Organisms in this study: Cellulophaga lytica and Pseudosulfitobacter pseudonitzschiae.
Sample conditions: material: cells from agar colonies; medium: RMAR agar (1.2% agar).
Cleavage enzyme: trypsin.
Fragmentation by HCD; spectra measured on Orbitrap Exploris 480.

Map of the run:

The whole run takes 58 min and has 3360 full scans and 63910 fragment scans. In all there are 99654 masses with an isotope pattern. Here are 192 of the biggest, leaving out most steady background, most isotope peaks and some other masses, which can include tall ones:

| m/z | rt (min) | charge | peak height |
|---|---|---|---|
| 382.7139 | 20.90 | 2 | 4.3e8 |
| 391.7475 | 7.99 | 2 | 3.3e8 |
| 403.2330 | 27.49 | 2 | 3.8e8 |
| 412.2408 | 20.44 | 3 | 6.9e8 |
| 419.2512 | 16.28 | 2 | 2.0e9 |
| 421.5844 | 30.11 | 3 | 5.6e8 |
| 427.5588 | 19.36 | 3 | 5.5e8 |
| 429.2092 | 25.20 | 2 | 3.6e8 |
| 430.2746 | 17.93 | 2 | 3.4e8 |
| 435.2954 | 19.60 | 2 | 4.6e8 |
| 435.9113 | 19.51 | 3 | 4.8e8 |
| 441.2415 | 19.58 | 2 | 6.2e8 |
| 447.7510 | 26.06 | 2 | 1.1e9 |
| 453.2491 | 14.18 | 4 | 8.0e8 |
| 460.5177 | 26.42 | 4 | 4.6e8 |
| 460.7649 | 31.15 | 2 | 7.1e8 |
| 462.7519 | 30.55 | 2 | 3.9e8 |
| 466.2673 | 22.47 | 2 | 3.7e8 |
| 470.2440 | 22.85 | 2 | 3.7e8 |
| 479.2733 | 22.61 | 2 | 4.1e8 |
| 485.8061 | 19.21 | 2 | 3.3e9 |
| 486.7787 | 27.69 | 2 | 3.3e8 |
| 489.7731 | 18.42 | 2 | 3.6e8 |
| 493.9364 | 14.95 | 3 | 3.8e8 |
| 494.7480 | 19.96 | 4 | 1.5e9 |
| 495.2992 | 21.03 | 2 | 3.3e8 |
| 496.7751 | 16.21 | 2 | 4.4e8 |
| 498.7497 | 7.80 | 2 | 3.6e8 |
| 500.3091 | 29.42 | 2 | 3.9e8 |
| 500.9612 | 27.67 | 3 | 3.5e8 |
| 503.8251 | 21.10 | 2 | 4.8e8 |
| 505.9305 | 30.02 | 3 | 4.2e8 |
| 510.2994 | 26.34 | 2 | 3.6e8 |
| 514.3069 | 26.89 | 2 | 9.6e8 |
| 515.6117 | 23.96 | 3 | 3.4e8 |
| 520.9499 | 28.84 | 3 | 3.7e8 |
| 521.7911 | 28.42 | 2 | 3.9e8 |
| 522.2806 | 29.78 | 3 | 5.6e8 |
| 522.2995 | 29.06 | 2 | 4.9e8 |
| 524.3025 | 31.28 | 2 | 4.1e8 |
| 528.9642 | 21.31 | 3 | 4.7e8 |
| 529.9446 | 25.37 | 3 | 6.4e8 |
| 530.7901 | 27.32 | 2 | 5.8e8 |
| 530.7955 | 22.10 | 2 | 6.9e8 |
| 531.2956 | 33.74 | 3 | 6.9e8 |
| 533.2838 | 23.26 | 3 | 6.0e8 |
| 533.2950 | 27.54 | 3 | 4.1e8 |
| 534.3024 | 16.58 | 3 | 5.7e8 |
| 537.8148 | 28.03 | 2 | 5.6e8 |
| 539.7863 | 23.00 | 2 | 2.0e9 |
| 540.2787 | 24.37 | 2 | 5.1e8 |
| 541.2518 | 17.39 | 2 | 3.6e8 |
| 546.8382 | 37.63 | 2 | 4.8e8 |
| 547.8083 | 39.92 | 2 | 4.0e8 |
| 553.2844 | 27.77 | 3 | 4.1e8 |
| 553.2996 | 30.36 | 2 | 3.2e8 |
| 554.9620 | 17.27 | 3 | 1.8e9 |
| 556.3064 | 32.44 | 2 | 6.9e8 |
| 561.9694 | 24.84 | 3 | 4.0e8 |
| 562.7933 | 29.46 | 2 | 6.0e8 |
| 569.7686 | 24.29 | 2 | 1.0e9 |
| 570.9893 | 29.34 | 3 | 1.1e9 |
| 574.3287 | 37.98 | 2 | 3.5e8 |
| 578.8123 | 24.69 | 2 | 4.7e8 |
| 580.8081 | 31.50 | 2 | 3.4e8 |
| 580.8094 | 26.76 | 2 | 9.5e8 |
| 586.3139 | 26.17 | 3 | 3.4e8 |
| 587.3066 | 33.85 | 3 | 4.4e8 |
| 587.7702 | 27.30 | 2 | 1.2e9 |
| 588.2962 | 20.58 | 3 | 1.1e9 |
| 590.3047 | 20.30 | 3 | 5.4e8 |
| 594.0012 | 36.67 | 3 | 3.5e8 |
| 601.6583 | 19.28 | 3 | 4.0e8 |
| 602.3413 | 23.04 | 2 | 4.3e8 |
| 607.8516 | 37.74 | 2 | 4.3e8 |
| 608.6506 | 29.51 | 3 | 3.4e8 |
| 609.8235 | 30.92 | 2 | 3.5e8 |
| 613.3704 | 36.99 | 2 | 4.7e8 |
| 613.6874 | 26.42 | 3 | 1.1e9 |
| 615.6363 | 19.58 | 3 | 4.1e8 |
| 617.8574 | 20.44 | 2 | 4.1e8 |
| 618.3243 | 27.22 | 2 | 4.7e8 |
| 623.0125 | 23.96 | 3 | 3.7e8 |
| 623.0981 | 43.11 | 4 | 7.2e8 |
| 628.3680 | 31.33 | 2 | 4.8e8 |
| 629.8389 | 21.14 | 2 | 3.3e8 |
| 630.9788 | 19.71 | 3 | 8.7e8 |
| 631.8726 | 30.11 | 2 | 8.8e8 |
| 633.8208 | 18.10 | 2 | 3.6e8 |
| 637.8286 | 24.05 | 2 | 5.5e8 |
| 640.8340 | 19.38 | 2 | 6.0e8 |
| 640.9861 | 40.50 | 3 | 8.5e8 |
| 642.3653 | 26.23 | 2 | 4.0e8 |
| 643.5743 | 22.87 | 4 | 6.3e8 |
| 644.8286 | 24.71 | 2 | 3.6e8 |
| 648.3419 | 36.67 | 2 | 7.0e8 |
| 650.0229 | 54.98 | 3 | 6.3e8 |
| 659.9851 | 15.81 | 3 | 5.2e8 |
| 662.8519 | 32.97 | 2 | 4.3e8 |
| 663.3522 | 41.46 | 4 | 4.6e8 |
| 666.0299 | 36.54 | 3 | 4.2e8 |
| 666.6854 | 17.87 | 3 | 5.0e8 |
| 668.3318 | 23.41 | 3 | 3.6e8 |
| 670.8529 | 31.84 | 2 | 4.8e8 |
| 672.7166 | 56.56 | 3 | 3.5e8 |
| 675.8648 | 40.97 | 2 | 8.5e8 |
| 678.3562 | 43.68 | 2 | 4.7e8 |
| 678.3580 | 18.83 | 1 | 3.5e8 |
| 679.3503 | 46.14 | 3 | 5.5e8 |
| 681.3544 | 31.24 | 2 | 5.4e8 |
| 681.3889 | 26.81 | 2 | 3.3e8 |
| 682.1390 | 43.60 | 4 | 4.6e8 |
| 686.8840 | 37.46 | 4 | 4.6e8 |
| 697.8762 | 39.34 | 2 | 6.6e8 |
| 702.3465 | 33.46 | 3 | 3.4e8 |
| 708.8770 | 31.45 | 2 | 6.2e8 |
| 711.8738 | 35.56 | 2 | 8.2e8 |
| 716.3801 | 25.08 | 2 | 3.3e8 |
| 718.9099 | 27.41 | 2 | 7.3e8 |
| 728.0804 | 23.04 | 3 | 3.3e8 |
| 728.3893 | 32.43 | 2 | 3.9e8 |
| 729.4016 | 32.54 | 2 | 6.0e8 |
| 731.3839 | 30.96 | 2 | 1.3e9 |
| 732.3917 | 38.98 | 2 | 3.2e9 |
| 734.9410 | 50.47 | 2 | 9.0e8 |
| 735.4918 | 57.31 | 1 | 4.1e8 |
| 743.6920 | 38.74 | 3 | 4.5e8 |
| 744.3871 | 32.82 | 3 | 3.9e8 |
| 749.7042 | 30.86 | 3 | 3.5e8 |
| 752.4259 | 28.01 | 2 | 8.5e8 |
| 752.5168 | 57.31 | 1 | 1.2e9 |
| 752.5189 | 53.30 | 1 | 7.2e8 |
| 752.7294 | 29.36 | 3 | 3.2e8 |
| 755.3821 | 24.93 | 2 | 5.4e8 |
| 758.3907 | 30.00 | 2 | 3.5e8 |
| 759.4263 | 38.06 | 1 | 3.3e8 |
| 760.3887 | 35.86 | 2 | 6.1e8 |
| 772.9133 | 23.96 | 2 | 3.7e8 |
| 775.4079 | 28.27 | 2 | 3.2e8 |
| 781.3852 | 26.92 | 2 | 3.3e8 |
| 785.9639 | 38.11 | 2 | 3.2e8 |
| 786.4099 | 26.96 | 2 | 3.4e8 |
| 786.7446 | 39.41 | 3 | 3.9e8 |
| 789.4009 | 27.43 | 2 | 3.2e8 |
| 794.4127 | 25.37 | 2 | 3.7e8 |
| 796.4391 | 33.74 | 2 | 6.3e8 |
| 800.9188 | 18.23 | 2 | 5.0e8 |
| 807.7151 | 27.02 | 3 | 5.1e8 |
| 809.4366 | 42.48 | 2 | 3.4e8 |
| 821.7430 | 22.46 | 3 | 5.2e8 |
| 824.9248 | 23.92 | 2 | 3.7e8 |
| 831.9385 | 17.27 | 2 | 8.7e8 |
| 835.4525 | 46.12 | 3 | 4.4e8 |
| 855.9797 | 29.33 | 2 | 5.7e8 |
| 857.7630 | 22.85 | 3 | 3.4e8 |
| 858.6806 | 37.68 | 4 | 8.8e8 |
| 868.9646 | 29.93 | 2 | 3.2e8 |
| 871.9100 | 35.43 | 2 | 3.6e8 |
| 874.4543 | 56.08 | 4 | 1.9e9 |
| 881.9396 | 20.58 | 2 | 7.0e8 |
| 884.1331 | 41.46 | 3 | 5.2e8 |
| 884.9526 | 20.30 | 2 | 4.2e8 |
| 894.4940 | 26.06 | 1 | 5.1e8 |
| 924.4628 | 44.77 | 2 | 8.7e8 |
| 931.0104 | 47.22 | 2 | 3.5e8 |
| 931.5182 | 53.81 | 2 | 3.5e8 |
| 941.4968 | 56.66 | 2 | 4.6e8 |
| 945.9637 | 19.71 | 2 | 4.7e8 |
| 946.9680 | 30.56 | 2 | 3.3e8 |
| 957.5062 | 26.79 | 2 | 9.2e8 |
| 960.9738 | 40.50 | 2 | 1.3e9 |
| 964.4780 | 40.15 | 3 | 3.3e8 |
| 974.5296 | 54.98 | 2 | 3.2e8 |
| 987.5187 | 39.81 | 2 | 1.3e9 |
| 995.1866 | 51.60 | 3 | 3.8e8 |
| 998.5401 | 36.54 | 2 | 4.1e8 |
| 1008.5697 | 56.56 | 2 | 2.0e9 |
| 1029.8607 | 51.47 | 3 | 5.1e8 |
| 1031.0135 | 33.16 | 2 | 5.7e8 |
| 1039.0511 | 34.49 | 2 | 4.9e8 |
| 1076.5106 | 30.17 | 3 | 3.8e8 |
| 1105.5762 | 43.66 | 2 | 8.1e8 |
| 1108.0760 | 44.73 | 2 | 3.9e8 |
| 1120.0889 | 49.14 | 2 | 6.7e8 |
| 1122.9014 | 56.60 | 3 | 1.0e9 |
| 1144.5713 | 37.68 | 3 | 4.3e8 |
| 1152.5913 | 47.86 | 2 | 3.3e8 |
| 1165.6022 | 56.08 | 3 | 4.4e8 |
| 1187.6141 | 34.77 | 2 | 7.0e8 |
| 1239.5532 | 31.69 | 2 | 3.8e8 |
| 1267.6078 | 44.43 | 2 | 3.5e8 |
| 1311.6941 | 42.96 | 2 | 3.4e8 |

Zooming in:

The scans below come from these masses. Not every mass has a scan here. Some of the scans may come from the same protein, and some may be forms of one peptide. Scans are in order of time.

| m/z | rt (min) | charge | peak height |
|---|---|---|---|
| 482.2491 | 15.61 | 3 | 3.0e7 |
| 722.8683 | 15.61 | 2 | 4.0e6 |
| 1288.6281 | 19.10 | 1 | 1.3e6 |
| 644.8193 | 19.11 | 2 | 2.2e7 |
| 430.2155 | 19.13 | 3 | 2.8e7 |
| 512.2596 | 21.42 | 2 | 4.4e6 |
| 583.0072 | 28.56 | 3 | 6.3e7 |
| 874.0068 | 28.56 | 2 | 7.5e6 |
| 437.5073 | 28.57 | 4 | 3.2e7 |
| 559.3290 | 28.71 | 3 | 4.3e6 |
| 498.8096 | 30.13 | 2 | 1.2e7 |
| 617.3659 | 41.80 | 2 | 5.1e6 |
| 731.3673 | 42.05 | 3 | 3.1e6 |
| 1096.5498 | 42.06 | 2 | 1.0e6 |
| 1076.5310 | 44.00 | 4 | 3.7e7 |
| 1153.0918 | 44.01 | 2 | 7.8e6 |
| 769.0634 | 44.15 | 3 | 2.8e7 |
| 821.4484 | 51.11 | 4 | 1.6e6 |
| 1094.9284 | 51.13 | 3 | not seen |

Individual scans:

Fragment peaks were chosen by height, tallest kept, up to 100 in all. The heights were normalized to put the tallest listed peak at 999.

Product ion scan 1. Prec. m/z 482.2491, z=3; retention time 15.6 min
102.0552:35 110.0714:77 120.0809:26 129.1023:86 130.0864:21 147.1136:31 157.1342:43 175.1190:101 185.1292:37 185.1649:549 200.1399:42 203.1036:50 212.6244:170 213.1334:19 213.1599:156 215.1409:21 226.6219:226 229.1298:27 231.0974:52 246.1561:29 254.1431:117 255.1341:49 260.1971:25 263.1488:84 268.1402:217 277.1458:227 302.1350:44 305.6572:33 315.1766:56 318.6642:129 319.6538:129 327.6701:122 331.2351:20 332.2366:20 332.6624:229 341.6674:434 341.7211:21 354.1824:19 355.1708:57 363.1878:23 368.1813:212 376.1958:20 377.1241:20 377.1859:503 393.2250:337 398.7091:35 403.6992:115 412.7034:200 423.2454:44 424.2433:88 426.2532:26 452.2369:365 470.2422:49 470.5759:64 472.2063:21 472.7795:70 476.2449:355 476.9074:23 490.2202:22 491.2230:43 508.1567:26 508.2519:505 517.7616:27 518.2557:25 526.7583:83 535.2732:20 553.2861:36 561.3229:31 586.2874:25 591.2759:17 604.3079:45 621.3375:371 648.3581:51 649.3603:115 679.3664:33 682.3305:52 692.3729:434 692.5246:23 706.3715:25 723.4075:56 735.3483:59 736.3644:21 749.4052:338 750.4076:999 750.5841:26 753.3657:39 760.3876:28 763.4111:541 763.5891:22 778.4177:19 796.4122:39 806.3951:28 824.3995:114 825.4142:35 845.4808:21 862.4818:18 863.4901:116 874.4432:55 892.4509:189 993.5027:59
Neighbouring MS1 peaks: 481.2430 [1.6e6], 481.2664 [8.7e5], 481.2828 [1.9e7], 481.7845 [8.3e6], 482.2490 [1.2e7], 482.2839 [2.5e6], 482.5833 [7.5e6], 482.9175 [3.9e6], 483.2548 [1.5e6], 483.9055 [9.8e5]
Suggested sequence: RTGHTEAAIDFAR
Probability: 0.99
Protein: 3,4-dihydroxy-2-butanone 4-phosphate synthase (ribB, F0RDB2)
Explained peaks: 175.1190 y_1 +R, 246.1561 y_2 +A, 393.2250 y_3 +F, 508.2519 y_4 +D, 621.3375 y_5 +I, 692.3729 y_6 +A, 763.4111 y_7 +A, 892.4509 y_8 +E, 993.5027 y_9 +T, 315.1766 b_3 +RTG, 452.2369 b_4 +H, 226.6219 b_4 2+, 553.2861 b_5 +T, 277.1458 b_5 2+, 682.3305 b_6 +E, 341.6674 b_6 2+, 753.3657 b_7 +A, 377.1859 b_7 2+, 824.3995 b_8 +A, 412.7034 b_8 2+, 526.7583 b_10 2+ +ID, 229.1298 y_2-NH3, 376.1958 y_3-NH3, 491.2230 y_4-NH3, 604.3079 y_5-NH3, 874.4432 y_8-H2O, 535.2732 b_5-H2O, 268.1402 b_5-H2O 2+, 332.6624 b_6-H2O 2+, 735.3483 b_7-H2O, 368.1813 b_7-H2O 2+, 806.3951 b_8-H2O, 403.6992 b_8-H2O 2+, 424.2433 a_4, 796.4122 a_8, 476.2449 precursor-H2O 3+, 157.1342 internal-AI-CO, 185.1292 internal-AI, 203.1036 internal-TE-CO, 231.0974 internal-TE, 302.1350 internal-TEA, 102.0552 E immonium, 110.0714 H immonium, 120.0809 F immonium
Probably mixed in: VITSTEALK (2+, m/z 481.28): 147.1136 y_1, 213.1599 b_2, 260.1971 y_2, 331.2351 y_3, 561.3229 y_5, 648.3581 y_6, 749.4052 y_7

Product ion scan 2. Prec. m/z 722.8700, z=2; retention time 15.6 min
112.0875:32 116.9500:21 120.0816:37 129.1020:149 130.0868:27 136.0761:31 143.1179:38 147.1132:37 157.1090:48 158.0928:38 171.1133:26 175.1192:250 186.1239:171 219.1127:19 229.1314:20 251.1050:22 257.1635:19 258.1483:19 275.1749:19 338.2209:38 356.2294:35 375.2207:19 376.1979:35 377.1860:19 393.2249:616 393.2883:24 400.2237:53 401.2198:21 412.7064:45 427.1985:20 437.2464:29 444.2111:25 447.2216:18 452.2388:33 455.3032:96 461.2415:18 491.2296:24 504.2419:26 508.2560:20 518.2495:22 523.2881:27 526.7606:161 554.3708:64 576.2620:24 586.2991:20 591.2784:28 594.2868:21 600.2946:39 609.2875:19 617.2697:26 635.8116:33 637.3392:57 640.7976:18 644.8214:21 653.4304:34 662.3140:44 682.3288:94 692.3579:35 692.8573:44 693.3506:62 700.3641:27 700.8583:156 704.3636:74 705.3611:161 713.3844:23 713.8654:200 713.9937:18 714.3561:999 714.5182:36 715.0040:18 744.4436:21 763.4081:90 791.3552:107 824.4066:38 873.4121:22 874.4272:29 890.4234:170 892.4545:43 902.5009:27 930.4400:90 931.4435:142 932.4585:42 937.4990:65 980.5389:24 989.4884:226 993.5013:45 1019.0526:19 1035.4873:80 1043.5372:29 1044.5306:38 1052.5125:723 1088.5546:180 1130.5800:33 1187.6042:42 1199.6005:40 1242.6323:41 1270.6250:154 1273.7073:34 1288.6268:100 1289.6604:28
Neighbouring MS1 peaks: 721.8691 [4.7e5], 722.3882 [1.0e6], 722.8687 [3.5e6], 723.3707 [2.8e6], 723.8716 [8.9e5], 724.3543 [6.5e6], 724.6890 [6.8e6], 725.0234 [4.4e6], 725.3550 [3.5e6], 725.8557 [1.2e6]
The same neutral mass as scan 1, in a different charge state and at about the same time. Shared peaks include scan 1's b_8 2+, b_10 2+, y_1, y_3, y_4, y_7, y_8 and y_9.
Suggested sequence: RTGHTEAAIDFAR
Probability: 0.99
Protein: 3,4-dihydroxy-2-butanone 4-phosphate synthase (ribB, F0RDB2)
Explained peaks: 175.1192 y_1 +R, 393.2249 y_3 +FA, 508.2560 y_4 +D, 763.4081 y_7 +AAI, 892.4545 y_8 +E, 993.5013 y_9 +T, 1130.5800 y_10 +H, 594.2868 y_11 2+ +G, 1288.6268 y_12 +T, 644.8214 y_12 2+, 452.2388 b_4, 682.3288 b_6 +TE, 377.1860 b_7 2+ +A, 824.4066 b_8 +A, 412.7064 b_8 2+, 937.4990 b_9 +I, 1052.5125 b_10 +D, 526.7606 b_10 2+, 1199.6005 b_11 +F, 600.2946 b_11 2+, 1270.6250 b_12 +A, 635.8116 b_12 2+, 157.1090 y_1-H2O, 158.0928 y_1-NH3, 229.1314 y_2-NH3, 376.1979 y_3-NH3, 491.2296 y_4-NH3, 874.4272 y_8-H2O, 1035.4873 b_10-NH3, 518.2495 b_10-NH3 2+, 591.2784 b_11-H2O 2+, 1242.6323 a_12, 713.8654 precursor-H2O 2+, 714.3561 precursor-NH3 2+, 219.1127 internal-FA, 447.2216 internal-AIDF, 112.0875 R-NH3 immonium, 120.0816 F immonium

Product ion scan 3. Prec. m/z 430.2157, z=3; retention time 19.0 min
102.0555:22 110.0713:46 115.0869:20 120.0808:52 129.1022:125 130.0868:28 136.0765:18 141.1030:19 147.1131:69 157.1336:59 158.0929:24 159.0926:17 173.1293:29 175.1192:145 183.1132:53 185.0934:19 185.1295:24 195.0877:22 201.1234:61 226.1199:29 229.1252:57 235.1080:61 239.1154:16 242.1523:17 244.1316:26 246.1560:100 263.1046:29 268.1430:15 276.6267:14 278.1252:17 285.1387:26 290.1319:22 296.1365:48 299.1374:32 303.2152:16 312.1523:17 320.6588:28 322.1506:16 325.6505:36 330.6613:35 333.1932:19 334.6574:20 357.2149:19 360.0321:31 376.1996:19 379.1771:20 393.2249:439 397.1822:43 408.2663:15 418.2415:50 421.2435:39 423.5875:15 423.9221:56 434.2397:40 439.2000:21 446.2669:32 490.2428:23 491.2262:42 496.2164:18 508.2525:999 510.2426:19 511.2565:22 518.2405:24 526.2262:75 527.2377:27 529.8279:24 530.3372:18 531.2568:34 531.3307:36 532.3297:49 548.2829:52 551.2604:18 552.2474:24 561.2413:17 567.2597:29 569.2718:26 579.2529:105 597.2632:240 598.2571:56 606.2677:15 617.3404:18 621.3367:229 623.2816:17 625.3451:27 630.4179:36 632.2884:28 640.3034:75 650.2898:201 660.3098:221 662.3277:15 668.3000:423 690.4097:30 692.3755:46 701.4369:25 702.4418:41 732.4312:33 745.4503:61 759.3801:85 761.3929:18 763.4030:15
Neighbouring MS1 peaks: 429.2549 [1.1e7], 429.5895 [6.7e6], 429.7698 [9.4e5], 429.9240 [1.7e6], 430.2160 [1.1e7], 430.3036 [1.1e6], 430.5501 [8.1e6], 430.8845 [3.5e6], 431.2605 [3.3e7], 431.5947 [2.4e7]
Compared with scan 2, this peptide measures about 156.10 Da lighter. Recurring here: that scan's y_1, y_3 and y_4. Moved by the same mass, divided by the ion's charge: that scan's b_4 to 296.1365 (b_3 here), b_6 to 526.2262 (b_5 here), b_7 2+ to 299.1374 (b_6 2+ here), b_8 to 668.3000 (b_7 here), b_8 2+ to 334.6574 (b_7 2+ here).
Suggested sequence: TGHTEAAIDFAR
Probability: 0.99
Protein: 3,4-dihydroxy-2-butanone 4-phosphate synthase (ribB, F0RDB2)
Explained peaks: 175.1192 y_1 +R, 246.1560 y_2 +A, 393.2249 y_3 +F, 508.2525 y_4 +D, 621.3367 y_5 +I, 692.3755 y_6 +A, 296.1365 b_3 +TGH, 397.1822 b_4 +T, 526.2262 b_5 +E, 597.2632 b_6 +A, 299.1374 b_6 2+, 668.3000 b_7 +A, 334.6574 b_7 2+, 158.0929 y_1-NH3, 376.1996 y_3-NH3, 490.2428 y_4-H2O, 491.2262 y_4-NH3, 278.1252 b_3-H2O, 379.1771 b_4-H2O, 579.2529 b_6-H2O, 290.1319 b_6-H2O 2+, 650.2898 b_7-H2O, 325.6505 b_7-H2O 2+, 268.1430 a_3, 569.2718 a_6, 640.3034 a_7, 157.1336 internal-AI-CO, 185.1295 internal-AI, 195.0877 internal-GH, 235.1080 internal-DF-CO, 239.1154 internal-HT, 263.1046 internal-DF, 102.0555 E immonium, 110.0713 H immonium, 120.0808 F immonium

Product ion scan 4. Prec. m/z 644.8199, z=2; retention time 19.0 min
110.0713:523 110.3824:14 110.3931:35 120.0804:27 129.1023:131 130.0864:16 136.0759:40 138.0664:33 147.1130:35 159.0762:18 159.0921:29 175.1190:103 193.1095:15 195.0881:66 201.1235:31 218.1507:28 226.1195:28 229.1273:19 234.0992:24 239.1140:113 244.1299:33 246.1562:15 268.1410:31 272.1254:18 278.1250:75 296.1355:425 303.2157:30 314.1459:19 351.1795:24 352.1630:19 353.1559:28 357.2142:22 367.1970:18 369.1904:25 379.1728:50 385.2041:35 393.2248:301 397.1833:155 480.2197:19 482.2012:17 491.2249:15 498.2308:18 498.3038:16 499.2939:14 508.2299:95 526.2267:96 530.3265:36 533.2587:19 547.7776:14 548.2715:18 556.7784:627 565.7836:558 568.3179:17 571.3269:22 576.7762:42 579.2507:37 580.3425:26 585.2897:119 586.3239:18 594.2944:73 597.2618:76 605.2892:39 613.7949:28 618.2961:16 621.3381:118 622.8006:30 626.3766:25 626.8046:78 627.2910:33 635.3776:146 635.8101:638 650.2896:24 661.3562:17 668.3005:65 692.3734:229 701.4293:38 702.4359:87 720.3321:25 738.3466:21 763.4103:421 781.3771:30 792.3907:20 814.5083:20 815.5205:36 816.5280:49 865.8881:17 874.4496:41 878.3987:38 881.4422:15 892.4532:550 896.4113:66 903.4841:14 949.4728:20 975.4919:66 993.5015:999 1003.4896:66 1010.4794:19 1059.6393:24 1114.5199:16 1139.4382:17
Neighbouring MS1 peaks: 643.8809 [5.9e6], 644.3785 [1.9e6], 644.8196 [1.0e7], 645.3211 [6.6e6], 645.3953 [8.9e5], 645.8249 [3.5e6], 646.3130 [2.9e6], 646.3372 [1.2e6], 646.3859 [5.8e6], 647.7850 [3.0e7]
The same neutral mass as scan 3, at another charge and at about the same time. Shared peaks include that scan's b_5, b_6, b_7, y_1, y_2, y_3, y_5 and y_6.
Suggested sequence: TGHTEAAIDFAR
Probability: 0.99
Protein: 3,4-dihydroxy-2-butanone 4-phosphate synthase (ribB, F0RDB2)
Explained peaks: 175.1190 y_1 +R, 246.1562 y_2 +A, 393.2248 y_3 +F, 621.3381 y_5 +ID, 692.3734 y_6 +A, 763.4103 y_7 +A, 892.4532 y_8 +E, 993.5015 y_9 +T, 565.7836 y_10 2+ +H, 594.2944 y_11 2+ +G, 159.0762 b_2 +TG, 296.1355 b_3 +H, 397.1833 b_4 +T, 526.2267 b_5 +E, 597.2618 b_6 +A, 668.3005 b_7 +A, 781.3771 b_8 +I, 896.4113 b_9 +D, 1114.5199 b_11 +FA, 229.1273 y_2-NH3, 491.2249 y_4-NH3, 874.4496 y_8-H2O, 975.4919 y_9-H2O, 556.7784 y_10-H2O 2+, 585.2897 y_11-H2O 2+, 278.1250 b_3-H2O, 379.1728 b_4-H2O, 579.2507 b_6-H2O, 650.2896 b_7-H2O, 878.3987 b_9-H2O, 268.1410 a_3, 369.1904 a_4, 498.2308 a_5, 635.8101 precursor-H2O 2+, 195.0881 internal-GH, 239.1140 internal-HT, 272.1254 internal-EAA, 110.0713 H immonium, 120.0804 F immonium

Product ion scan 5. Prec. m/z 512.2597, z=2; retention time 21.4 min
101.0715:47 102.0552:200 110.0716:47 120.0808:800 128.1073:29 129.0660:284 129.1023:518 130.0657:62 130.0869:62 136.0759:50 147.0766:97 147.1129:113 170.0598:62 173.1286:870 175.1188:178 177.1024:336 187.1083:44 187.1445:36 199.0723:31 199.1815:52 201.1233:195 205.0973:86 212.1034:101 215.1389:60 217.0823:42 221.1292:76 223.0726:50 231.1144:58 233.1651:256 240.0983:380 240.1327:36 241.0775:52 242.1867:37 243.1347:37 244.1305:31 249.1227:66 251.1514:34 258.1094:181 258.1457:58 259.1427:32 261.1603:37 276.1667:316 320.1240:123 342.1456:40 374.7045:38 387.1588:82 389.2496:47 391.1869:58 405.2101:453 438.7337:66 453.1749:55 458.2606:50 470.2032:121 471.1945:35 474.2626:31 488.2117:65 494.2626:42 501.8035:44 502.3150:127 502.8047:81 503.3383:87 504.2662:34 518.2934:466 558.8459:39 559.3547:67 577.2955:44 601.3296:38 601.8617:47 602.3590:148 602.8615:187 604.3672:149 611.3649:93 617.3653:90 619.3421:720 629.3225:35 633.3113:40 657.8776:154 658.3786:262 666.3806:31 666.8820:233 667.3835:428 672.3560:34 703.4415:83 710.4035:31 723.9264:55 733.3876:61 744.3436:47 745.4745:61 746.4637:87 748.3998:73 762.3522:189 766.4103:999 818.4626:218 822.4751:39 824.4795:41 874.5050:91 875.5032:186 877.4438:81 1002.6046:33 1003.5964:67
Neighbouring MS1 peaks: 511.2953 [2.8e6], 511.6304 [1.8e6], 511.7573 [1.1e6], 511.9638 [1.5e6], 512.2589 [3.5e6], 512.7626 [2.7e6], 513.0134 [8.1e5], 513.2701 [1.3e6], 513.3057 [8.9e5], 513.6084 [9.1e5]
Suggested sequence: EQFTIETR
Probability: 0.99
Protein: 3,4-dihydroxy-2-butanone 4-phosphate synthase (ribB, F0RDB2)
Explained peaks: 175.1188 y_1 +R, 276.1667 y_2 +T, 405.2101 y_3 +E, 518.2934 y_4 +I, 619.3421 y_5 +T, 766.4103 y_6 +F, 258.1094 b_2 +EQ, 259.1427 y_2-NH3, 601.3296 y_5-H2O, 748.3998 y_6-H2O, 374.7045 y_6-H2O 2+, 877.4438 y_7-NH3, 438.7337 y_7-H2O 2+, 240.0983 b_2-H2O, 488.2117 b_4-H2O, 102.0552 a_1, 101.0715 Q immonium, 120.0808 F immonium
Probably mixed in: SLESLKEKDLTIR (3+, m/z 511.30): 201.1233 b_2, 389.2496 y_3, 617.3653 y_5, 658.3786 b_6, 874.5050 y_7

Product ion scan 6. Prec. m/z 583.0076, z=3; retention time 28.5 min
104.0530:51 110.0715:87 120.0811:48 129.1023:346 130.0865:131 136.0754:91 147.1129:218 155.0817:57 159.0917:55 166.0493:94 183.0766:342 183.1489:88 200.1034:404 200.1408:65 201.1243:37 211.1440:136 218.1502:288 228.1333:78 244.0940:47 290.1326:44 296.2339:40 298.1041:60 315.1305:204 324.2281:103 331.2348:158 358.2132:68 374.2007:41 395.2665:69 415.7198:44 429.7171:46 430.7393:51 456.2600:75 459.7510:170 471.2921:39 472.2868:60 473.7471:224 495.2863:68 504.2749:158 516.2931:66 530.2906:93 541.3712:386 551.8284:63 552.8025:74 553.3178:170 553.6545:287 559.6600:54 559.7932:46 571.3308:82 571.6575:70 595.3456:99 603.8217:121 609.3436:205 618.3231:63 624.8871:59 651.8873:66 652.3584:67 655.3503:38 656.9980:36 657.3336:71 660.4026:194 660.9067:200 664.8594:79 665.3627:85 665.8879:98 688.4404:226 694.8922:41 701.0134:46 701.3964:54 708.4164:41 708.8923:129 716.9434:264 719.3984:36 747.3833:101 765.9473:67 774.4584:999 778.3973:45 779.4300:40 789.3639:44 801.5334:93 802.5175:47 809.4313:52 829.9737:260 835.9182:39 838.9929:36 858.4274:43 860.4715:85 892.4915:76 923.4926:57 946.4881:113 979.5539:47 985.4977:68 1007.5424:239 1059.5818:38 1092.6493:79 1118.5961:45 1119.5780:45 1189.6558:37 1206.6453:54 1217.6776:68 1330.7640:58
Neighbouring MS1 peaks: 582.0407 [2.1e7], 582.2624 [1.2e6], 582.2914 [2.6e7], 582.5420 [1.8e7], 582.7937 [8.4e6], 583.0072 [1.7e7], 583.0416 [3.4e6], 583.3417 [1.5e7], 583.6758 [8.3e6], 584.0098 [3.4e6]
Suggested sequence: AQDLARPGHIFPLIAK
Probability: 0.99
Protein: 3,4-dihydroxy-2-butanone 4-phosphate synthase (ribB, F0RDB2)
Explained peaks: 147.1129 y_1 +K, 218.1502 y_2 +A, 331.2348 y_3 +I, 541.3712 y_5 +PL, 688.4404 y_6 +F, 801.5334 y_7 +I, 1092.6493 y_10 +PGH, 624.8871 y_11 2+ +R, 660.4026 y_12 2+ +A, 716.9434 y_13 2+ +L, 774.4584 y_14 2+ +D, 200.1034 b_2 +AQ, 315.1305 b_3 +D, 655.3503 b_6 +LAR, 809.4313 b_8 +PG, 946.4881 b_9 +H, 473.7471 b_9 2+, 1059.5818 b_10 +I, 530.2906 b_10 2+, 1206.6453 b_11 +F, 603.8217 b_11 2+, 708.8923 b_13 2+ +PL, 129.1023 y_1-H2O, 130.0865 y_1-NH3, 200.1408 y_2-H2O, 201.1243 y_2-NH3, 651.8873 y_12-NH3 2+, 765.9473 y_14-NH3 2+, 829.9737 y_15-NH3 2+, 183.0766 b_2-NH3, 298.1041 b_3-NH3, 155.0817 internal-PG, 183.1489 internal-PL-CO, 211.1440 internal-PL, 244.0940 internal-QD, 324.2281 internal-PLI, 358.2132 internal-IFP, 395.2665 internal-PLIA, 456.2600 internal-DLAR, 110.0715 H immonium, 120.0811 F immonium, 660.9067 y_12 2+ 13C

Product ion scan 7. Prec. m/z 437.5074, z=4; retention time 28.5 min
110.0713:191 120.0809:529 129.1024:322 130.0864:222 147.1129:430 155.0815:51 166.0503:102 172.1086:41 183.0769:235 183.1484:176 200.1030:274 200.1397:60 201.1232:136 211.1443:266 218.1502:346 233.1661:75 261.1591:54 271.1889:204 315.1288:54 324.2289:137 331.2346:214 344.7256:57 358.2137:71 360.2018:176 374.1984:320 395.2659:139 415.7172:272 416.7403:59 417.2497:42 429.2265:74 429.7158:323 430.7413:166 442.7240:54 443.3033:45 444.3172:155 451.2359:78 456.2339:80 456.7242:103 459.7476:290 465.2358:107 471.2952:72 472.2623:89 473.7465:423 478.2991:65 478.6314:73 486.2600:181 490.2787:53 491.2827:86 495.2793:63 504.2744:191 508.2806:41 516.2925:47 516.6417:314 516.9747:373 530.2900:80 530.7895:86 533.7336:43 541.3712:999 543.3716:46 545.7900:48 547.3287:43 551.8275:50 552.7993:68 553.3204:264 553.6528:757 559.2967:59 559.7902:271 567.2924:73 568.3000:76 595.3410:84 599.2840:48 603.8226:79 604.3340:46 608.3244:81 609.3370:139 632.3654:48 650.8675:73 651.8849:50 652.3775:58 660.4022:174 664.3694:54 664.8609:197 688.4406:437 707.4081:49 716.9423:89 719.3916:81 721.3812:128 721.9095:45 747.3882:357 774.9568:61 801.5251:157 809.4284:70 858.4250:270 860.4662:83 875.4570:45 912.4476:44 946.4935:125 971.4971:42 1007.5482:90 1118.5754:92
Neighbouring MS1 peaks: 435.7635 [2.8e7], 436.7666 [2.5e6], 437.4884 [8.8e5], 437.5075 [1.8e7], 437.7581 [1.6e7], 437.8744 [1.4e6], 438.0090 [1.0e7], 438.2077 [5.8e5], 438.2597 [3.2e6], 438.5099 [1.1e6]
Same neutral mass as scan 6, in a different charge state and at about the same time. Shared peaks include that scan's y_1, y_2, y_3, y_5, y_6, y_7, y_12 2+ and y_13 2+.
Suggested sequence: AQDLARPGHIFPLIAK
Probability: 0.99
Protein: 3,4-dihydroxy-2-butanone 4-phosphate synthase (ribB, F0RDB2)
Explained peaks: 147.1129 y_1 +K, 218.1502 y_2 +A, 331.2346 y_3 +I, 444.3172 y_4 +L, 541.3712 y_5 +P, 271.1889 y_5 2+, 688.4406 y_6 +F, 344.7256 y_6 2+, 801.5251 y_7 +I, 660.4022 y_12 2+, 716.9423 y_13 2+ +L, 478.2991 y_13 3+, 516.6417 y_14 3+ +D, 200.1030 b_2 +AQ, 315.1288 b_3 +D, 809.4284 b_8, 946.4935 b_9 +H, 473.7465 b_9 2+, 530.2900 b_10 2+ +I, 603.8226 b_11 2+ +F, 129.1024 y_1-H2O, 130.0864 y_1-NH3, 200.1397 y_2-H2O, 201.1232 y_2-NH3, 651.8849 y_12-NH3 2+, 183.0769 b_2-NH3, 465.2358 b_9-NH3 2+, 172.1086 a_2, 155.0815 internal-PG, 183.1484 internal-PL-CO, 211.1443 internal-PL, 233.1661 internal-IF-CO, 261.1591 internal-IF, 324.2289 internal-PLI, 358.2137 internal-IFP, 395.2659 internal-PLIA, 471.2952 internal-IFPL, 110.0713 H immonium, 120.0809 F immonium, 478.6314 y_13 3+ 13C, 516.9747 y_14 3+ 13C, 530.7895 b_10 2+ 13C

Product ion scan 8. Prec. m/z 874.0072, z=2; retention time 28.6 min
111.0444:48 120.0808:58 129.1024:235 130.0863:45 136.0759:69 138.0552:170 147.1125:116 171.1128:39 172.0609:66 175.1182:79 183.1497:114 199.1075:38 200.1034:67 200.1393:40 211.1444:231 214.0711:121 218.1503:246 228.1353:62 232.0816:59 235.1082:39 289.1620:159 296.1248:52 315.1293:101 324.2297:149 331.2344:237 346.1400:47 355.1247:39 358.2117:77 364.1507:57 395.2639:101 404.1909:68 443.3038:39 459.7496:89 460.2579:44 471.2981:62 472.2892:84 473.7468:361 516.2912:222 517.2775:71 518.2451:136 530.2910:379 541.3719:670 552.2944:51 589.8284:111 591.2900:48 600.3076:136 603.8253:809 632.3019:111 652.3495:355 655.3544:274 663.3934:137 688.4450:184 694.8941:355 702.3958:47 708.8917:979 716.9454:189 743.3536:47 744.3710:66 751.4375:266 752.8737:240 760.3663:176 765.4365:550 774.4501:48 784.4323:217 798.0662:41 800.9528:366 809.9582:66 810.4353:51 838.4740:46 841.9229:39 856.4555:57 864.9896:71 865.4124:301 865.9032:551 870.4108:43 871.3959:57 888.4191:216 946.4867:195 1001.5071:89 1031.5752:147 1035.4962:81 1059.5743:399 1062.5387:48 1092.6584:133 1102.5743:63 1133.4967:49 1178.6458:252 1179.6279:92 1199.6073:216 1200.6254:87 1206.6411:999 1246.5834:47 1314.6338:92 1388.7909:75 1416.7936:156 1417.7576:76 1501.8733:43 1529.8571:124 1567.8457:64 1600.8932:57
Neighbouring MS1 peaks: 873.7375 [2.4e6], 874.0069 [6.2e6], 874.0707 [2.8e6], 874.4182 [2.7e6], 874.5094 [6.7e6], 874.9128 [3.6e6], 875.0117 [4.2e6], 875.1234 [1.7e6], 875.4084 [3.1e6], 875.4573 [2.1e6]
Same neutral mass as scan 7, in a different charge state and at about the same time. The peaks in common include scan 7's b_10 2+, b_11 2+, y_1, y_2, y_3, y_5, y_6 and y_13 2+.
Suggested sequence: AQDLARPGHIFPLIAK
Probability: 0.99
Protein: 3,4-dihydroxy-2-butanone 4-phosphate synthase (ribB, F0RDB2)
Explained peaks: 147.1125 y_1 +K, 218.1503 y_2 +A, 331.2344 y_3 +I, 541.3719 y_5 +PL, 688.4450 y_6 +F, 1092.6584 y_10, 716.9454 y_13 2+ +LAR, 774.4501 y_14 2+ +D, 200.1034 b_2 +AQ, 315.1293 b_3 +D, 655.3544 b_6 +LAR, 946.4867 b_9 +PGH, 473.7468 b_9 2+, 1059.5743 b_10 +I, 530.2910 b_10 2+, 1206.6411 b_11 +F, 603.8253 b_11 2+, 652.3495 b_12 2+ +P, 708.8917 b_13 2+ +L, 1529.8571 b_14 +I, 765.4365 b_14 2+, 1600.8932 b_15 +A, 800.9528 b_15 2+, 129.1024 y_1-H2O, 130.0863 y_1-NH3, 200.1393 y_2-H2O, 1031.5752 a_10, 1178.6458 a_11, 1501.8733 a_14, 183.1497 internal-PL-CO, 211.1444 internal-PL, 324.2297 internal-PLI, 358.2117 internal-IFP, 395.2639 internal-PLIA, 471.2981 internal-IFPL, 552.2944 internal-PGHIF, 120.0808 F immonium

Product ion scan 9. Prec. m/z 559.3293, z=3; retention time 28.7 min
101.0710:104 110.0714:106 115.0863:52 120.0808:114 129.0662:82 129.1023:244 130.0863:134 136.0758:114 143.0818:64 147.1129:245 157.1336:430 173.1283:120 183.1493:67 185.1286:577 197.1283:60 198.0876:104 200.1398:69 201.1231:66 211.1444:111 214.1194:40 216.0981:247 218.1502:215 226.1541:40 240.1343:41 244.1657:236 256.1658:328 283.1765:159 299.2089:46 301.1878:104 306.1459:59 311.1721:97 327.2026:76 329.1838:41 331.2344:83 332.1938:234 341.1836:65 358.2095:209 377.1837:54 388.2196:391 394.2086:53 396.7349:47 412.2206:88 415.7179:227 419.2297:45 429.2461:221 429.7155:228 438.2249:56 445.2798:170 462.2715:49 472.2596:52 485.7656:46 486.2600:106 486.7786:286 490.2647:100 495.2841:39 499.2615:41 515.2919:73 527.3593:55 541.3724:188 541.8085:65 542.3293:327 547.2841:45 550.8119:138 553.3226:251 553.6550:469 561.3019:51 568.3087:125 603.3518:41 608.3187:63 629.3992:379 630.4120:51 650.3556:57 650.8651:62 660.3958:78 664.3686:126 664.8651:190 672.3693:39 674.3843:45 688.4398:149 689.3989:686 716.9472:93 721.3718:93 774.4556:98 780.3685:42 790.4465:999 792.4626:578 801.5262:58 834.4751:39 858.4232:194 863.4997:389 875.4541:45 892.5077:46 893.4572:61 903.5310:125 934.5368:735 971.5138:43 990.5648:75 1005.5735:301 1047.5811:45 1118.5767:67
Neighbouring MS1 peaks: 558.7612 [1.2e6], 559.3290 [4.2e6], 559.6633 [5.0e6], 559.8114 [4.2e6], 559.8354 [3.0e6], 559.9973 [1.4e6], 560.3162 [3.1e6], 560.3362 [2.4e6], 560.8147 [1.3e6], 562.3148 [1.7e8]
Relative to scan 8, this peptide measures about 71.03 Da lighter. The peaks in common include that scan's y_1, y_2, y_3, y_5, y_6, y_13 2+ and y_14 2+. Shifted by that mass, divided by the ion's charge: scan 8's b_9 to 875.4541 (b_8 here), b_9 2+ to 438.2249 (b_8 2+ here), b_11 2+ to 568.3087 (b_10 2+ here).
Suggested sequence: QDLARPGHIFPLIAK
Probability: 0.99
Protein: 3,4-dihydroxy-2-butanone 4-phosphate synthase (ribB, F0RDB2)
Explained peaks: 147.1129 y_1 +K, 218.1502 y_2 +A, 331.2344 y_3 +I, 541.3724 y_5 +PL, 688.4398 y_6 +F, 801.5262 y_7 +I, 660.3958 y_12 2+, 716.9472 y_13 2+ +L, 774.4556 y_14 2+ +D, 341.1836 b_6 2+, 875.4541 b_8 +GH, 438.2249 b_8 2+, 568.3087 b_10 2+ +IF, 129.1023 y_1-H2O, 130.0863 y_1-NH3, 200.1398 y_2-H2O, 201.1231 y_2-NH3, 721.3718 b_7-NH3, 858.4232 b_8-NH3, 429.7155 b_8-NH3 2+, 971.5138 b_9-NH3, 485.7656 b_9-H2O 2+, 486.2600 b_9-NH3 2+, 1118.5767 b_10-NH3, 608.3187 b_11-NH3 2+, 664.3686 b_12-H2O 2+, 664.8651 b_12-NH3 2+, 101.0710 a_1, 216.0981 a_2, 329.1838 a_3, 553.3226 precursor-H2O 3+, 553.6550 precursor-NH3 3+, 110.0714 H immonium, 120.0808 F immonium

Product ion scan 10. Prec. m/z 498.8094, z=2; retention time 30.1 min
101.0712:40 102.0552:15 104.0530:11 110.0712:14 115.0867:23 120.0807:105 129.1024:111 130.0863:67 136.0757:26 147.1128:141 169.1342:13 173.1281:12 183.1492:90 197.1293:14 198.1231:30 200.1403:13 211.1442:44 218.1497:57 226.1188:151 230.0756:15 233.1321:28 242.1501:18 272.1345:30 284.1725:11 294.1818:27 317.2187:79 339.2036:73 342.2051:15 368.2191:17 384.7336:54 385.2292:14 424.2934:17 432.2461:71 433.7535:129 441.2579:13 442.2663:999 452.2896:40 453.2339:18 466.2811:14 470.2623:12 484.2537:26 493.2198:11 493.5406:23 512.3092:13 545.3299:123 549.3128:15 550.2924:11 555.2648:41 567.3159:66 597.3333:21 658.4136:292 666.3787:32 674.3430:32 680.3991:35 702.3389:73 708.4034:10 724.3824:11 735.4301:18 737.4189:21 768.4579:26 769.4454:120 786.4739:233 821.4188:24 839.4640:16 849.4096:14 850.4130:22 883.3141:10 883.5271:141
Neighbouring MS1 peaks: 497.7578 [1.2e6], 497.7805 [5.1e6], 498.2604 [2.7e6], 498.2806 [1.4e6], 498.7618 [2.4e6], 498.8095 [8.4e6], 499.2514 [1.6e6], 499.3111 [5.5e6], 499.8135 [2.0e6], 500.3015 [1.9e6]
Suggested sequence: LPQLIDVAK
Probability: 0.99
Protein: 3,4-dihydroxy-2-butanone 4-phosphate synthase (ribB, F0RDB2)
Explained peaks: 147.1128 y_1 +K, 218.1497 y_2 +A, 317.2187 y_3 +V, 432.2461 y_4 +D, 545.3299 y_5 +I, 658.4136 y_6 +L, 786.4739 y_7 +Q, 883.5271 y_8 +P, 442.2663 y_8 2+, 211.1442 b_2 +LP, 339.2036 b_3 +Q, 452.2896 b_4 +L, 680.3991 b_6 +ID, 129.1024 y_1-H2O, 130.0863 y_1-NH3, 200.1403 y_2-H2O, 768.4579 y_7-H2O, 769.4454 y_7-NH3, 384.7336 y_7-H2O 2+, 385.2292 y_7-NH3 2+, 433.7535 y_8-NH3 2+, 183.1492 a_2, 424.2934 a_4, 198.1231 internal-PQ-CO, 226.1188 internal-PQ, 242.1501 internal-QL, 342.2051 internal-LID, 470.2623 internal-QLID, 567.3159 internal-PQLID, 666.3787 internal-PQLIDV, 101.0712 Q immonium

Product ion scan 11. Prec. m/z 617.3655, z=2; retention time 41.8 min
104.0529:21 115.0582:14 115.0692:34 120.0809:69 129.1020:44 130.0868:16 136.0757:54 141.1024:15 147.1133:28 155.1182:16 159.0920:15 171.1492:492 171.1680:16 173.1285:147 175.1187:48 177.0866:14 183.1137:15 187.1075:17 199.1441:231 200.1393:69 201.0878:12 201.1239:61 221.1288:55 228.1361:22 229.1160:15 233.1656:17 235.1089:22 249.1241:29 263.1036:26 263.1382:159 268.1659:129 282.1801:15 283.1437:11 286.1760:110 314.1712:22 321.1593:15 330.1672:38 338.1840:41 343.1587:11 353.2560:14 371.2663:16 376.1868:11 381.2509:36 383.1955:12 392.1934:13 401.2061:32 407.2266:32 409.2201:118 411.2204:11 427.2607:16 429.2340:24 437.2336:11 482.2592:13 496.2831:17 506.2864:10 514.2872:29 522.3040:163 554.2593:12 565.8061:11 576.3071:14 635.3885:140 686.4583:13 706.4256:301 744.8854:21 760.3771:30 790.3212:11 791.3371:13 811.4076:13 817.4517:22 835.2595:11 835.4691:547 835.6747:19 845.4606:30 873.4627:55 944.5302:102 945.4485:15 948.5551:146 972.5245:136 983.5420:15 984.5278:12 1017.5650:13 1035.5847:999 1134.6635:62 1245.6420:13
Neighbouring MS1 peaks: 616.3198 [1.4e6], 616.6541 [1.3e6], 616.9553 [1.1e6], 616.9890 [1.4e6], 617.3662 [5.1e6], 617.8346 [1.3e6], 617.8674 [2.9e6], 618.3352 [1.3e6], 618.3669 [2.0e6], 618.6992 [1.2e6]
Suggested sequence: VVSIEALIAYR
Probability: 0.99
Protein: 3,4-dihydroxy-2-butanone 4-phosphate synthase (ribB, F0RDB2)
Explained peaks: 175.1187 y_1 +R, 338.1840 y_2 +Y, 409.2201 y_3 +A, 522.3040 y_4 +I, 635.3885 y_5 +L, 706.4256 y_6 +A, 835.4691 y_7 +E, 948.5551 y_8 +I, 1035.5847 y_9 +S, 1134.6635 y_10 +V, 199.1441 b_2 +VV, 286.1760 b_3 +S, 321.1593 y_2-NH3, 392.1934 y_3-NH3, 817.4517 y_7-H2O, 1017.5650 y_9-H2O, 268.1659 b_3-H2O, 381.2509 b_4-H2O, 171.1492 a_2, 173.1285 internal-SI-CO, 183.1137 internal-SI-H2O, 187.1075 internal-VS, 201.0878 internal-EA, 201.1239 internal-SI, 235.1089 internal-AY, 314.1712 internal-IEA, 330.1672 internal-SIE, 401.2061 internal-SIEA, 429.2340 internal-VSIE, 136.0757 Y immonium

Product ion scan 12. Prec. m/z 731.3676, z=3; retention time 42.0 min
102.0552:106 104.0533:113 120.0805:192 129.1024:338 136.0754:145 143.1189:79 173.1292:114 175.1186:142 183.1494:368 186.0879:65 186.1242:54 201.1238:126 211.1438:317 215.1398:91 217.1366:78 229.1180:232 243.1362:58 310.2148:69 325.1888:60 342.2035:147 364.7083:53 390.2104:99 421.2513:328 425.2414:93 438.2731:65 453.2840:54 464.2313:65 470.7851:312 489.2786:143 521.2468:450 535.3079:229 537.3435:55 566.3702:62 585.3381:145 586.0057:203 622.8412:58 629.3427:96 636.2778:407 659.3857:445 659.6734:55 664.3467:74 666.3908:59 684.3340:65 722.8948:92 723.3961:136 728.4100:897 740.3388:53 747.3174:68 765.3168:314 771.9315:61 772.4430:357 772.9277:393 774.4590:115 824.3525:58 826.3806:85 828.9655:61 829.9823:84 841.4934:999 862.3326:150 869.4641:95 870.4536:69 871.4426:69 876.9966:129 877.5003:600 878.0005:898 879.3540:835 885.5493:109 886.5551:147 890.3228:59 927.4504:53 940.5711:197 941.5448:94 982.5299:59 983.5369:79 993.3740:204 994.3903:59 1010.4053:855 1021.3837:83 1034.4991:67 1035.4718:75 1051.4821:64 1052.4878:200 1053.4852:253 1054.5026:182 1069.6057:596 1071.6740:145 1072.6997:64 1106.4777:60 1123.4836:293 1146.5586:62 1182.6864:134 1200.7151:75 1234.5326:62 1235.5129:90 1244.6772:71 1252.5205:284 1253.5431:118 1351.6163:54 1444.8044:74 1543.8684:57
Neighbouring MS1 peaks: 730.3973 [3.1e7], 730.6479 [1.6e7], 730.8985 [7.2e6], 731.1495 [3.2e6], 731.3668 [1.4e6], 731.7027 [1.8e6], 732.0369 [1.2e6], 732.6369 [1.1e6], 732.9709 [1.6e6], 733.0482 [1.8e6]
Suggested sequence: AGFKPAGVIVEIMNEDGSMAR
Probability: 0.99
Protein: 3,4-dihydroxy-2-butanone 4-phosphate synthase (ribB, F0RDB2)
Explained peaks: 175.1186 y_1 +R, 464.2313 y_4 +SMA, 521.2468 y_5 +G, 636.2778 y_6 +D, 765.3168 y_7 +E, 879.3540 y_8 +N, 1010.4053 y_9 +M, 1123.4836 y_10 +I, 1252.5205 y_11 +E, 1351.6163 y_12 +V, 629.3427 b_7, 728.4100 b_8 +V, 364.7083 b_8 2+, 841.4934 b_9 +I, 421.2513 b_9 2+, 940.5711 b_10 +V, 470.7851 b_10 2+, 1069.6057 b_11 +E, 535.3079 b_11 2+, 1182.6864 b_12 +I, 747.3174 y_7-H2O, 862.3326 y_8-NH3, 993.3740 y_9-NH3, 1106.4777 y_10-NH3, 1234.5326 y_11-H2O, 1235.5129 y_11-NH3, 201.1238 internal-VE-CO, 215.1398 internal-EI-CO, 229.1180 internal-VE, 243.1362 internal-EI, 325.1888 internal-PAGV, 342.2035 internal-IVE, 438.2731 internal-PAGVI, 537.3435 internal-PAGVIV, 102.0552 E immonium, 104.0533 M immonium, 120.0805 F immonium

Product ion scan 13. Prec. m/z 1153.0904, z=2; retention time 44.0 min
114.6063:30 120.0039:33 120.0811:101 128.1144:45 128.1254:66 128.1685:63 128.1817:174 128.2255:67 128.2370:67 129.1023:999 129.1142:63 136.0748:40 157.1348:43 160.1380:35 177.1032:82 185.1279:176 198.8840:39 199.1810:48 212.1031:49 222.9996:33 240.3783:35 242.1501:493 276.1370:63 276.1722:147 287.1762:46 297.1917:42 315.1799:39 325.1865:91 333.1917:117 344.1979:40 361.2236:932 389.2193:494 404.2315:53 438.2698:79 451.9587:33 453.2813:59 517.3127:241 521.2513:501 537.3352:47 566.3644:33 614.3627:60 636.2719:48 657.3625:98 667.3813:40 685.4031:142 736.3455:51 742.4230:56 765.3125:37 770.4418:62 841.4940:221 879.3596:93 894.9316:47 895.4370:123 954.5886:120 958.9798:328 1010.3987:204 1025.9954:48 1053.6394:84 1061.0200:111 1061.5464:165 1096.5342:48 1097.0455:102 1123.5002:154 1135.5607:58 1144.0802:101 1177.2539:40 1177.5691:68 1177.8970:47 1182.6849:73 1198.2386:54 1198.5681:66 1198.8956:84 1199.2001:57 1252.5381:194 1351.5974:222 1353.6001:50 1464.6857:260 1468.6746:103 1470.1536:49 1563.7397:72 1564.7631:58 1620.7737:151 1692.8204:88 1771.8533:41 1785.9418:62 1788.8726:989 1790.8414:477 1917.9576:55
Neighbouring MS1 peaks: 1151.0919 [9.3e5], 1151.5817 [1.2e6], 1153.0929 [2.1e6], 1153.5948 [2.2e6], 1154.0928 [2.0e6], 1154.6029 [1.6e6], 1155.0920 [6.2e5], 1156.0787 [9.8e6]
Relative to scan 12, this peptide measures about 113.09 Da heavier. Recurring here: scan 12's y_5, y_6, y_7, y_8, y_9, y_10, y_11 and y_12. Shifted by that mass: scan 12's b_7 to 742.4230 (b_8 here), b_8 to 841.4940 (b_9 here), b_9 to 954.5886 (b_10 here), b_10 to 1053.6394 (b_11 here), b_11 to 1182.6849 (b_12 here).
Suggested sequence: LAGFKPAGVIVEIMNEDGSMAR
Probability: 0.99
Protein: 3,4-dihydroxy-2-butanone 4-phosphate synthase (ribB, F0RDB2)
Explained peaks: 521.2513 y_5, 636.2719 y_6 +D, 765.3125 y_7 +E, 879.3596 y_8 +N, 1010.3987 y_9 +M, 1123.5002 y_10 +I, 1252.5381 y_11 +E, 1351.5974 y_12 +V, 1464.6857 y_13 +I, 1563.7397 y_14 +V, 1620.7737 y_15 +G, 1788.8726 y_17 +PA, 894.9316 y_17 2+, 958.9798 y_18 2+ +K, 1061.0200 y_20 2+ +GF, 1096.5342 y_21 2+ +A, 185.1279 b_2 +LA, 242.1501 b_3 +G, 389.2193 b_4 +F, 517.3127 b_5 +K, 614.3627 b_6 +P, 685.4031 b_7 +A, 742.4230 b_8 +G, 841.4940 b_9 +V, 954.5886 b_10 +I, 1053.6394 b_11 +V, 1182.6849 b_12 +E, 1771.8533 y_17-NH3, 667.3813 b_7-H2O, 157.1348 a_2, 361.2236 a_4, 1144.0802 precursor-H2O 2+, 276.1722 internal-FK, 297.1917 internal-KPA, 325.1865 internal-PAGV, 333.1917 internal-GFK, 404.2315 internal-AGFK, 438.2698 internal-PAGVI, 537.3352 internal-PAGVIV, 120.0811 F immonium, 129.1142 R immonium, 1097.0455 y_21 2+ 13C

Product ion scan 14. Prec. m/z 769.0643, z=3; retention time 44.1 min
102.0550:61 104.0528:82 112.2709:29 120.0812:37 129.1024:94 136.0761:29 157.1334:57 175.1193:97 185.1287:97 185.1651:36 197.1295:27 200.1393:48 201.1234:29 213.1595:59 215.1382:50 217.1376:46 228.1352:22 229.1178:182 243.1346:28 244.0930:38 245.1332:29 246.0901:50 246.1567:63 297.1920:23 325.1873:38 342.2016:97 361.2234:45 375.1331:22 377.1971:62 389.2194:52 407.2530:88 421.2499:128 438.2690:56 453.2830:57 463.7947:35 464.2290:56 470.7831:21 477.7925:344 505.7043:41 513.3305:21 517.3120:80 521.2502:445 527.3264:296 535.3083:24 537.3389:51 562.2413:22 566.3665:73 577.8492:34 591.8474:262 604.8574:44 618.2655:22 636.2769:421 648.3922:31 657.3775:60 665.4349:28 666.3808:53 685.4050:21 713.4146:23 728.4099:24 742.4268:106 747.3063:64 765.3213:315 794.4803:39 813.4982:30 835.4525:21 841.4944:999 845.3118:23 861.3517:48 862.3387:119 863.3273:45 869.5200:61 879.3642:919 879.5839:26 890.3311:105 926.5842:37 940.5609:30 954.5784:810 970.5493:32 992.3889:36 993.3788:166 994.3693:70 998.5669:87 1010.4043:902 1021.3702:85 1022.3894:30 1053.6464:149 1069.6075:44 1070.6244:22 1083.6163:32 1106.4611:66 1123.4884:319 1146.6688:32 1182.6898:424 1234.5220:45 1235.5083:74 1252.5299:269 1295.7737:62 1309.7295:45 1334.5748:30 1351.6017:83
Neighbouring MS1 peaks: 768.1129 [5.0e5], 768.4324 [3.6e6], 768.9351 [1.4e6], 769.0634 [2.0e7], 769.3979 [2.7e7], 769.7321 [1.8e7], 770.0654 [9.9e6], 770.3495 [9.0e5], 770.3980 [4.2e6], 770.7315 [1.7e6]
Same neutral mass as scan 13, at another charge and at about the same time. Recurring here: that scan's y_5, y_6, y_7, y_8, y_9, y_10, y_11 and y_12.
Suggested sequence: LAGFKPAGVIVEIMNEDGSMAR
Probability: 0.99
Protein: 3,4-dihydroxy-2-butanone 4-phosphate synthase (ribB, F0RDB2)
Explained peaks: 175.1193 y_1 +R, 246.1567 y_2 +A, 377.1971 y_3 +M, 464.2290 y_4 +S, 521.2502 y_5 +G, 636.2769 y_6 +D, 765.3213 y_7 +E, 879.3642 y_8 +N, 1010.4043 y_9 +M, 505.7043 y_9 2+, 1123.4884 y_10 +I, 1252.5299 y_11 +E, 1351.6017 y_12 +V, 185.1287 b_2 +LA, 389.2194 b_4 +GF, 517.3120 b_5 +K, 685.4050 b_7 +PA, 742.4268 b_8 +G, 841.4944 b_9 +V, 421.2499 b_9 2+, 954.5784 b_10 +I, 477.7925 b_10 2+, 1053.6464 b_11 +V, 527.3264 b_11 2+, 1182.6898 b_12 +E, 591.8474 b_12 2+, 1295.7737 b_13 +I, 648.3922 b_13 2+, 835.4525 b_16 2+ +MNE, 618.2655 y_6-H2O, 747.3063 y_7-H2O, 861.3517 y_8-H2O, 862.3387 y_8-NH3, 992.3889 y_9-H2O, 993.3788 y_9-NH3, 1106.4611 y_10-NH3, 1234.5220 y_11-H2O, 1235.5083 y_11-NH3, 1334.5748 y_12-NH3, 157.1334 a_2, 361.2234 a_4, 813.4982 a_9, 926.5842 a_10, 185.1651 internal-VI-CO, 201.1234 internal-VE-CO, 213.1595 internal-VI, 215.1382 internal-EI-CO, 217.1376 internal-IM-CO, 228.1352 internal-AGV, 229.1178 internal-VE, 243.1346 internal-EI, 244.0930 internal-NE, 245.1332 internal-IM, 246.0901 internal-MN, 297.1920 internal-KPA, 325.1873 internal-PAGV, 342.2016 internal-IVE, 375.1331 internal-MNE, 438.2690 internal-PAGVI, 537.3389 internal-PAGVIV, 102.0550 E immonium, 104.0528 M immonium, 120.0812 F immonium

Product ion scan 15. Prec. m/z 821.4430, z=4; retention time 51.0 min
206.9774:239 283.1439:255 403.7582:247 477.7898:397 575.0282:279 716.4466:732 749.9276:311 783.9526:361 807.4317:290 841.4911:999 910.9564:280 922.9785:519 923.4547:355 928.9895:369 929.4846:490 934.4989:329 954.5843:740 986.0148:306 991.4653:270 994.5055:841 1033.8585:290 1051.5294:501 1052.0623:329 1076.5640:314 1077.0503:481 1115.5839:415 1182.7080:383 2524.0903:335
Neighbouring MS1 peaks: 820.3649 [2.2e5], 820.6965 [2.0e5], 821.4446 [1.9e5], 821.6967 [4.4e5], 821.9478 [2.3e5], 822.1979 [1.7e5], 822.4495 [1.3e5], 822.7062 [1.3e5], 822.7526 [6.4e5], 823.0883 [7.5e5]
Relative to scan 14, this peptide measures about 977.57 Da heavier. The peaks in common include scan 14's b_9, b_10, b_10 2+ and b_12. Moved by the same mass, divided by the ion's charge: scan 14's y_9 2+ to 994.5055 (y_18 2+ here).
Suggested sequence: LAGFKPAGVIVEIMNEDGSMARLPQLIDVAK
Probability: 0.90
Protein: 3,4-dihydroxy-2-butanone 4-phosphate synthase (ribB, F0RDB2)
Explained peaks: 749.9276 y_14 2+, 807.4317 y_15 2+ +D, 928.9895 y_17 2+ +NE, 994.5055 y_18 2+ +M, 1115.5839 y_20 2+ +EI, 841.4911 b_9, 954.5843 b_10 +I, 477.7898 b_10 2+, 1182.7080 b_12 +VE, 929.4846 y_17 2+ 13C

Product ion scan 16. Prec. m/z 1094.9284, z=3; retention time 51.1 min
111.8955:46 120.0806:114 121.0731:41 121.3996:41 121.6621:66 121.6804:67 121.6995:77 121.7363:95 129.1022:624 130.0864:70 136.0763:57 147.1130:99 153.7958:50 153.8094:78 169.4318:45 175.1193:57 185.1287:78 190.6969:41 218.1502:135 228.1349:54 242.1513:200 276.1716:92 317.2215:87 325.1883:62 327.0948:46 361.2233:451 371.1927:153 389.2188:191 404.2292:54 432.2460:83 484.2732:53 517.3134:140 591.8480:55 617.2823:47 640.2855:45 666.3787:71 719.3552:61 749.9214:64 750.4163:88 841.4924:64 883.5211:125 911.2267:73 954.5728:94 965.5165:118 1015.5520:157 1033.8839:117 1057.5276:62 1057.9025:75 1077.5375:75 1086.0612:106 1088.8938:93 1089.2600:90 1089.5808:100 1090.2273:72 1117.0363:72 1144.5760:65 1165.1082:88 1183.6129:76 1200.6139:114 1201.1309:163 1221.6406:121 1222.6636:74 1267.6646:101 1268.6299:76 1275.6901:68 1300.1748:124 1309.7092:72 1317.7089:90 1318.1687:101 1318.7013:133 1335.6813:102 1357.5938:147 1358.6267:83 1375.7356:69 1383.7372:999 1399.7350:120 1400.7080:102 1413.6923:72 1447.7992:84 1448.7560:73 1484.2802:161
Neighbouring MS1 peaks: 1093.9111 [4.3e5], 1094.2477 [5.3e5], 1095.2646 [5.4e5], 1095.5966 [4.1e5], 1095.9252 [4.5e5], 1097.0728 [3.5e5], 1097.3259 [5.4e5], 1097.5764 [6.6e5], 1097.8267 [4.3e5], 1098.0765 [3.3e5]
Same neutral mass as scan 15, in a different charge state and at about the same time. The peaks in common include scan 15's b_9, b_10 and y_14 2+.
Suggested sequence: LAGFKPAGVIVEIMNEDGSMARLPQLIDVAK
Probability: 0.90
Protein: 3,4-dihydroxy-2-butanone 4-phosphate synthase (ribB, F0RDB2)
Explained peaks: 147.1130 y_1 +K, 218.1502 y_2 +A, 317.2215 y_3 +V, 432.2460 y_4 +D, 883.5211 y_8, 749.9214 y_14 2+, 1165.1082 y_21 2+, 1221.6406 y_22 2+ +I, 1383.7372 y_26 2+, 1447.7992 y_27 2+ +K, 185.1287 b_2 +LA, 242.1513 b_3 +G, 389.2188 b_4 +F, 517.3134 b_5 +K, 841.4924 b_9, 954.5728 b_10 +I, 591.8480 b_12 2+ +VE, 1200.6139 b_23 2+, 129.1022 y_1-H2O, 130.0864 y_1-NH3, 1057.5276 b_21-NH3 2+, 361.2233 a_4, 1089.2600 precursor-NH3 3+, 228.1349 internal-AGV, 325.1883 internal-PAGV, 404.2292 internal-AGFK, 666.3787 internal-PQLIDV, 120.0806 F immonium, 750.4163 y_14 2+ 13C

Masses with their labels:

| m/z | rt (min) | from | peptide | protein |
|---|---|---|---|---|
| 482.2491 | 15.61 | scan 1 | RTGHTEAAIDFAR | ribB |
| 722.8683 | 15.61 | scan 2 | RTGHTEAAIDFAR | ribB |
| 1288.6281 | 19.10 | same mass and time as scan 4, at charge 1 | TGHTEAAIDFAR | ribB |
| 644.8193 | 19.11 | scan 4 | TGHTEAAIDFAR | ribB |
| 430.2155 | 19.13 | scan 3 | TGHTEAAIDFAR | ribB |
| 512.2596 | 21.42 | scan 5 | EQFTIETR | ribB |
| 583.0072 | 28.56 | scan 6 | AQDLARPGHIFPLIAK | ribB |
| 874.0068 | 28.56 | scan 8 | AQDLARPGHIFPLIAK | ribB |
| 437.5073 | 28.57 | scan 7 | AQDLARPGHIFPLIAK | ribB |
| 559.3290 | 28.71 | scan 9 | QDLARPGHIFPLIAK | ribB |
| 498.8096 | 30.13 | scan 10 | LPQLIDVAK | ribB |
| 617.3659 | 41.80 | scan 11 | VVSIEALIAYR | ribB |
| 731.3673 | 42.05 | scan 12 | AGFKPAGVIVEIMNEDGSMAR | ribB |
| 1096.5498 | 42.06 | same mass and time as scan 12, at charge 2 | AGFKPAGVIVEIMNEDGSMAR | ribB |
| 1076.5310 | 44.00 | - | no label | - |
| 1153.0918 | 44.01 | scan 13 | LAGFKPAGVIVEIMNEDGSMAR | ribB |
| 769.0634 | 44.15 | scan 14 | LAGFKPAGVIVEIMNEDGSMAR | ribB |
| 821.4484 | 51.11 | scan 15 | LAGFKPAGVIVEIMNEDGSMARLPQLIDVAK | ribB |
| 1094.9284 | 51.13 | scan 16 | LAGFKPAGVIVEIMNEDGSMARLPQLIDVAK | ribB |

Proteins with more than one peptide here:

- Scans 1, 2, 3, 4, 5, 6, 7, 8, 9, 10, 11, 12, 13, 14, 15 and 16: 10 peptides of 3,4-dihydroxy-2-butanone 4-phosphate synthase (ribB, F0RDB2). These scans cover residues 123-138, 145-188, 194-204 and 215-222 of its 376 residues.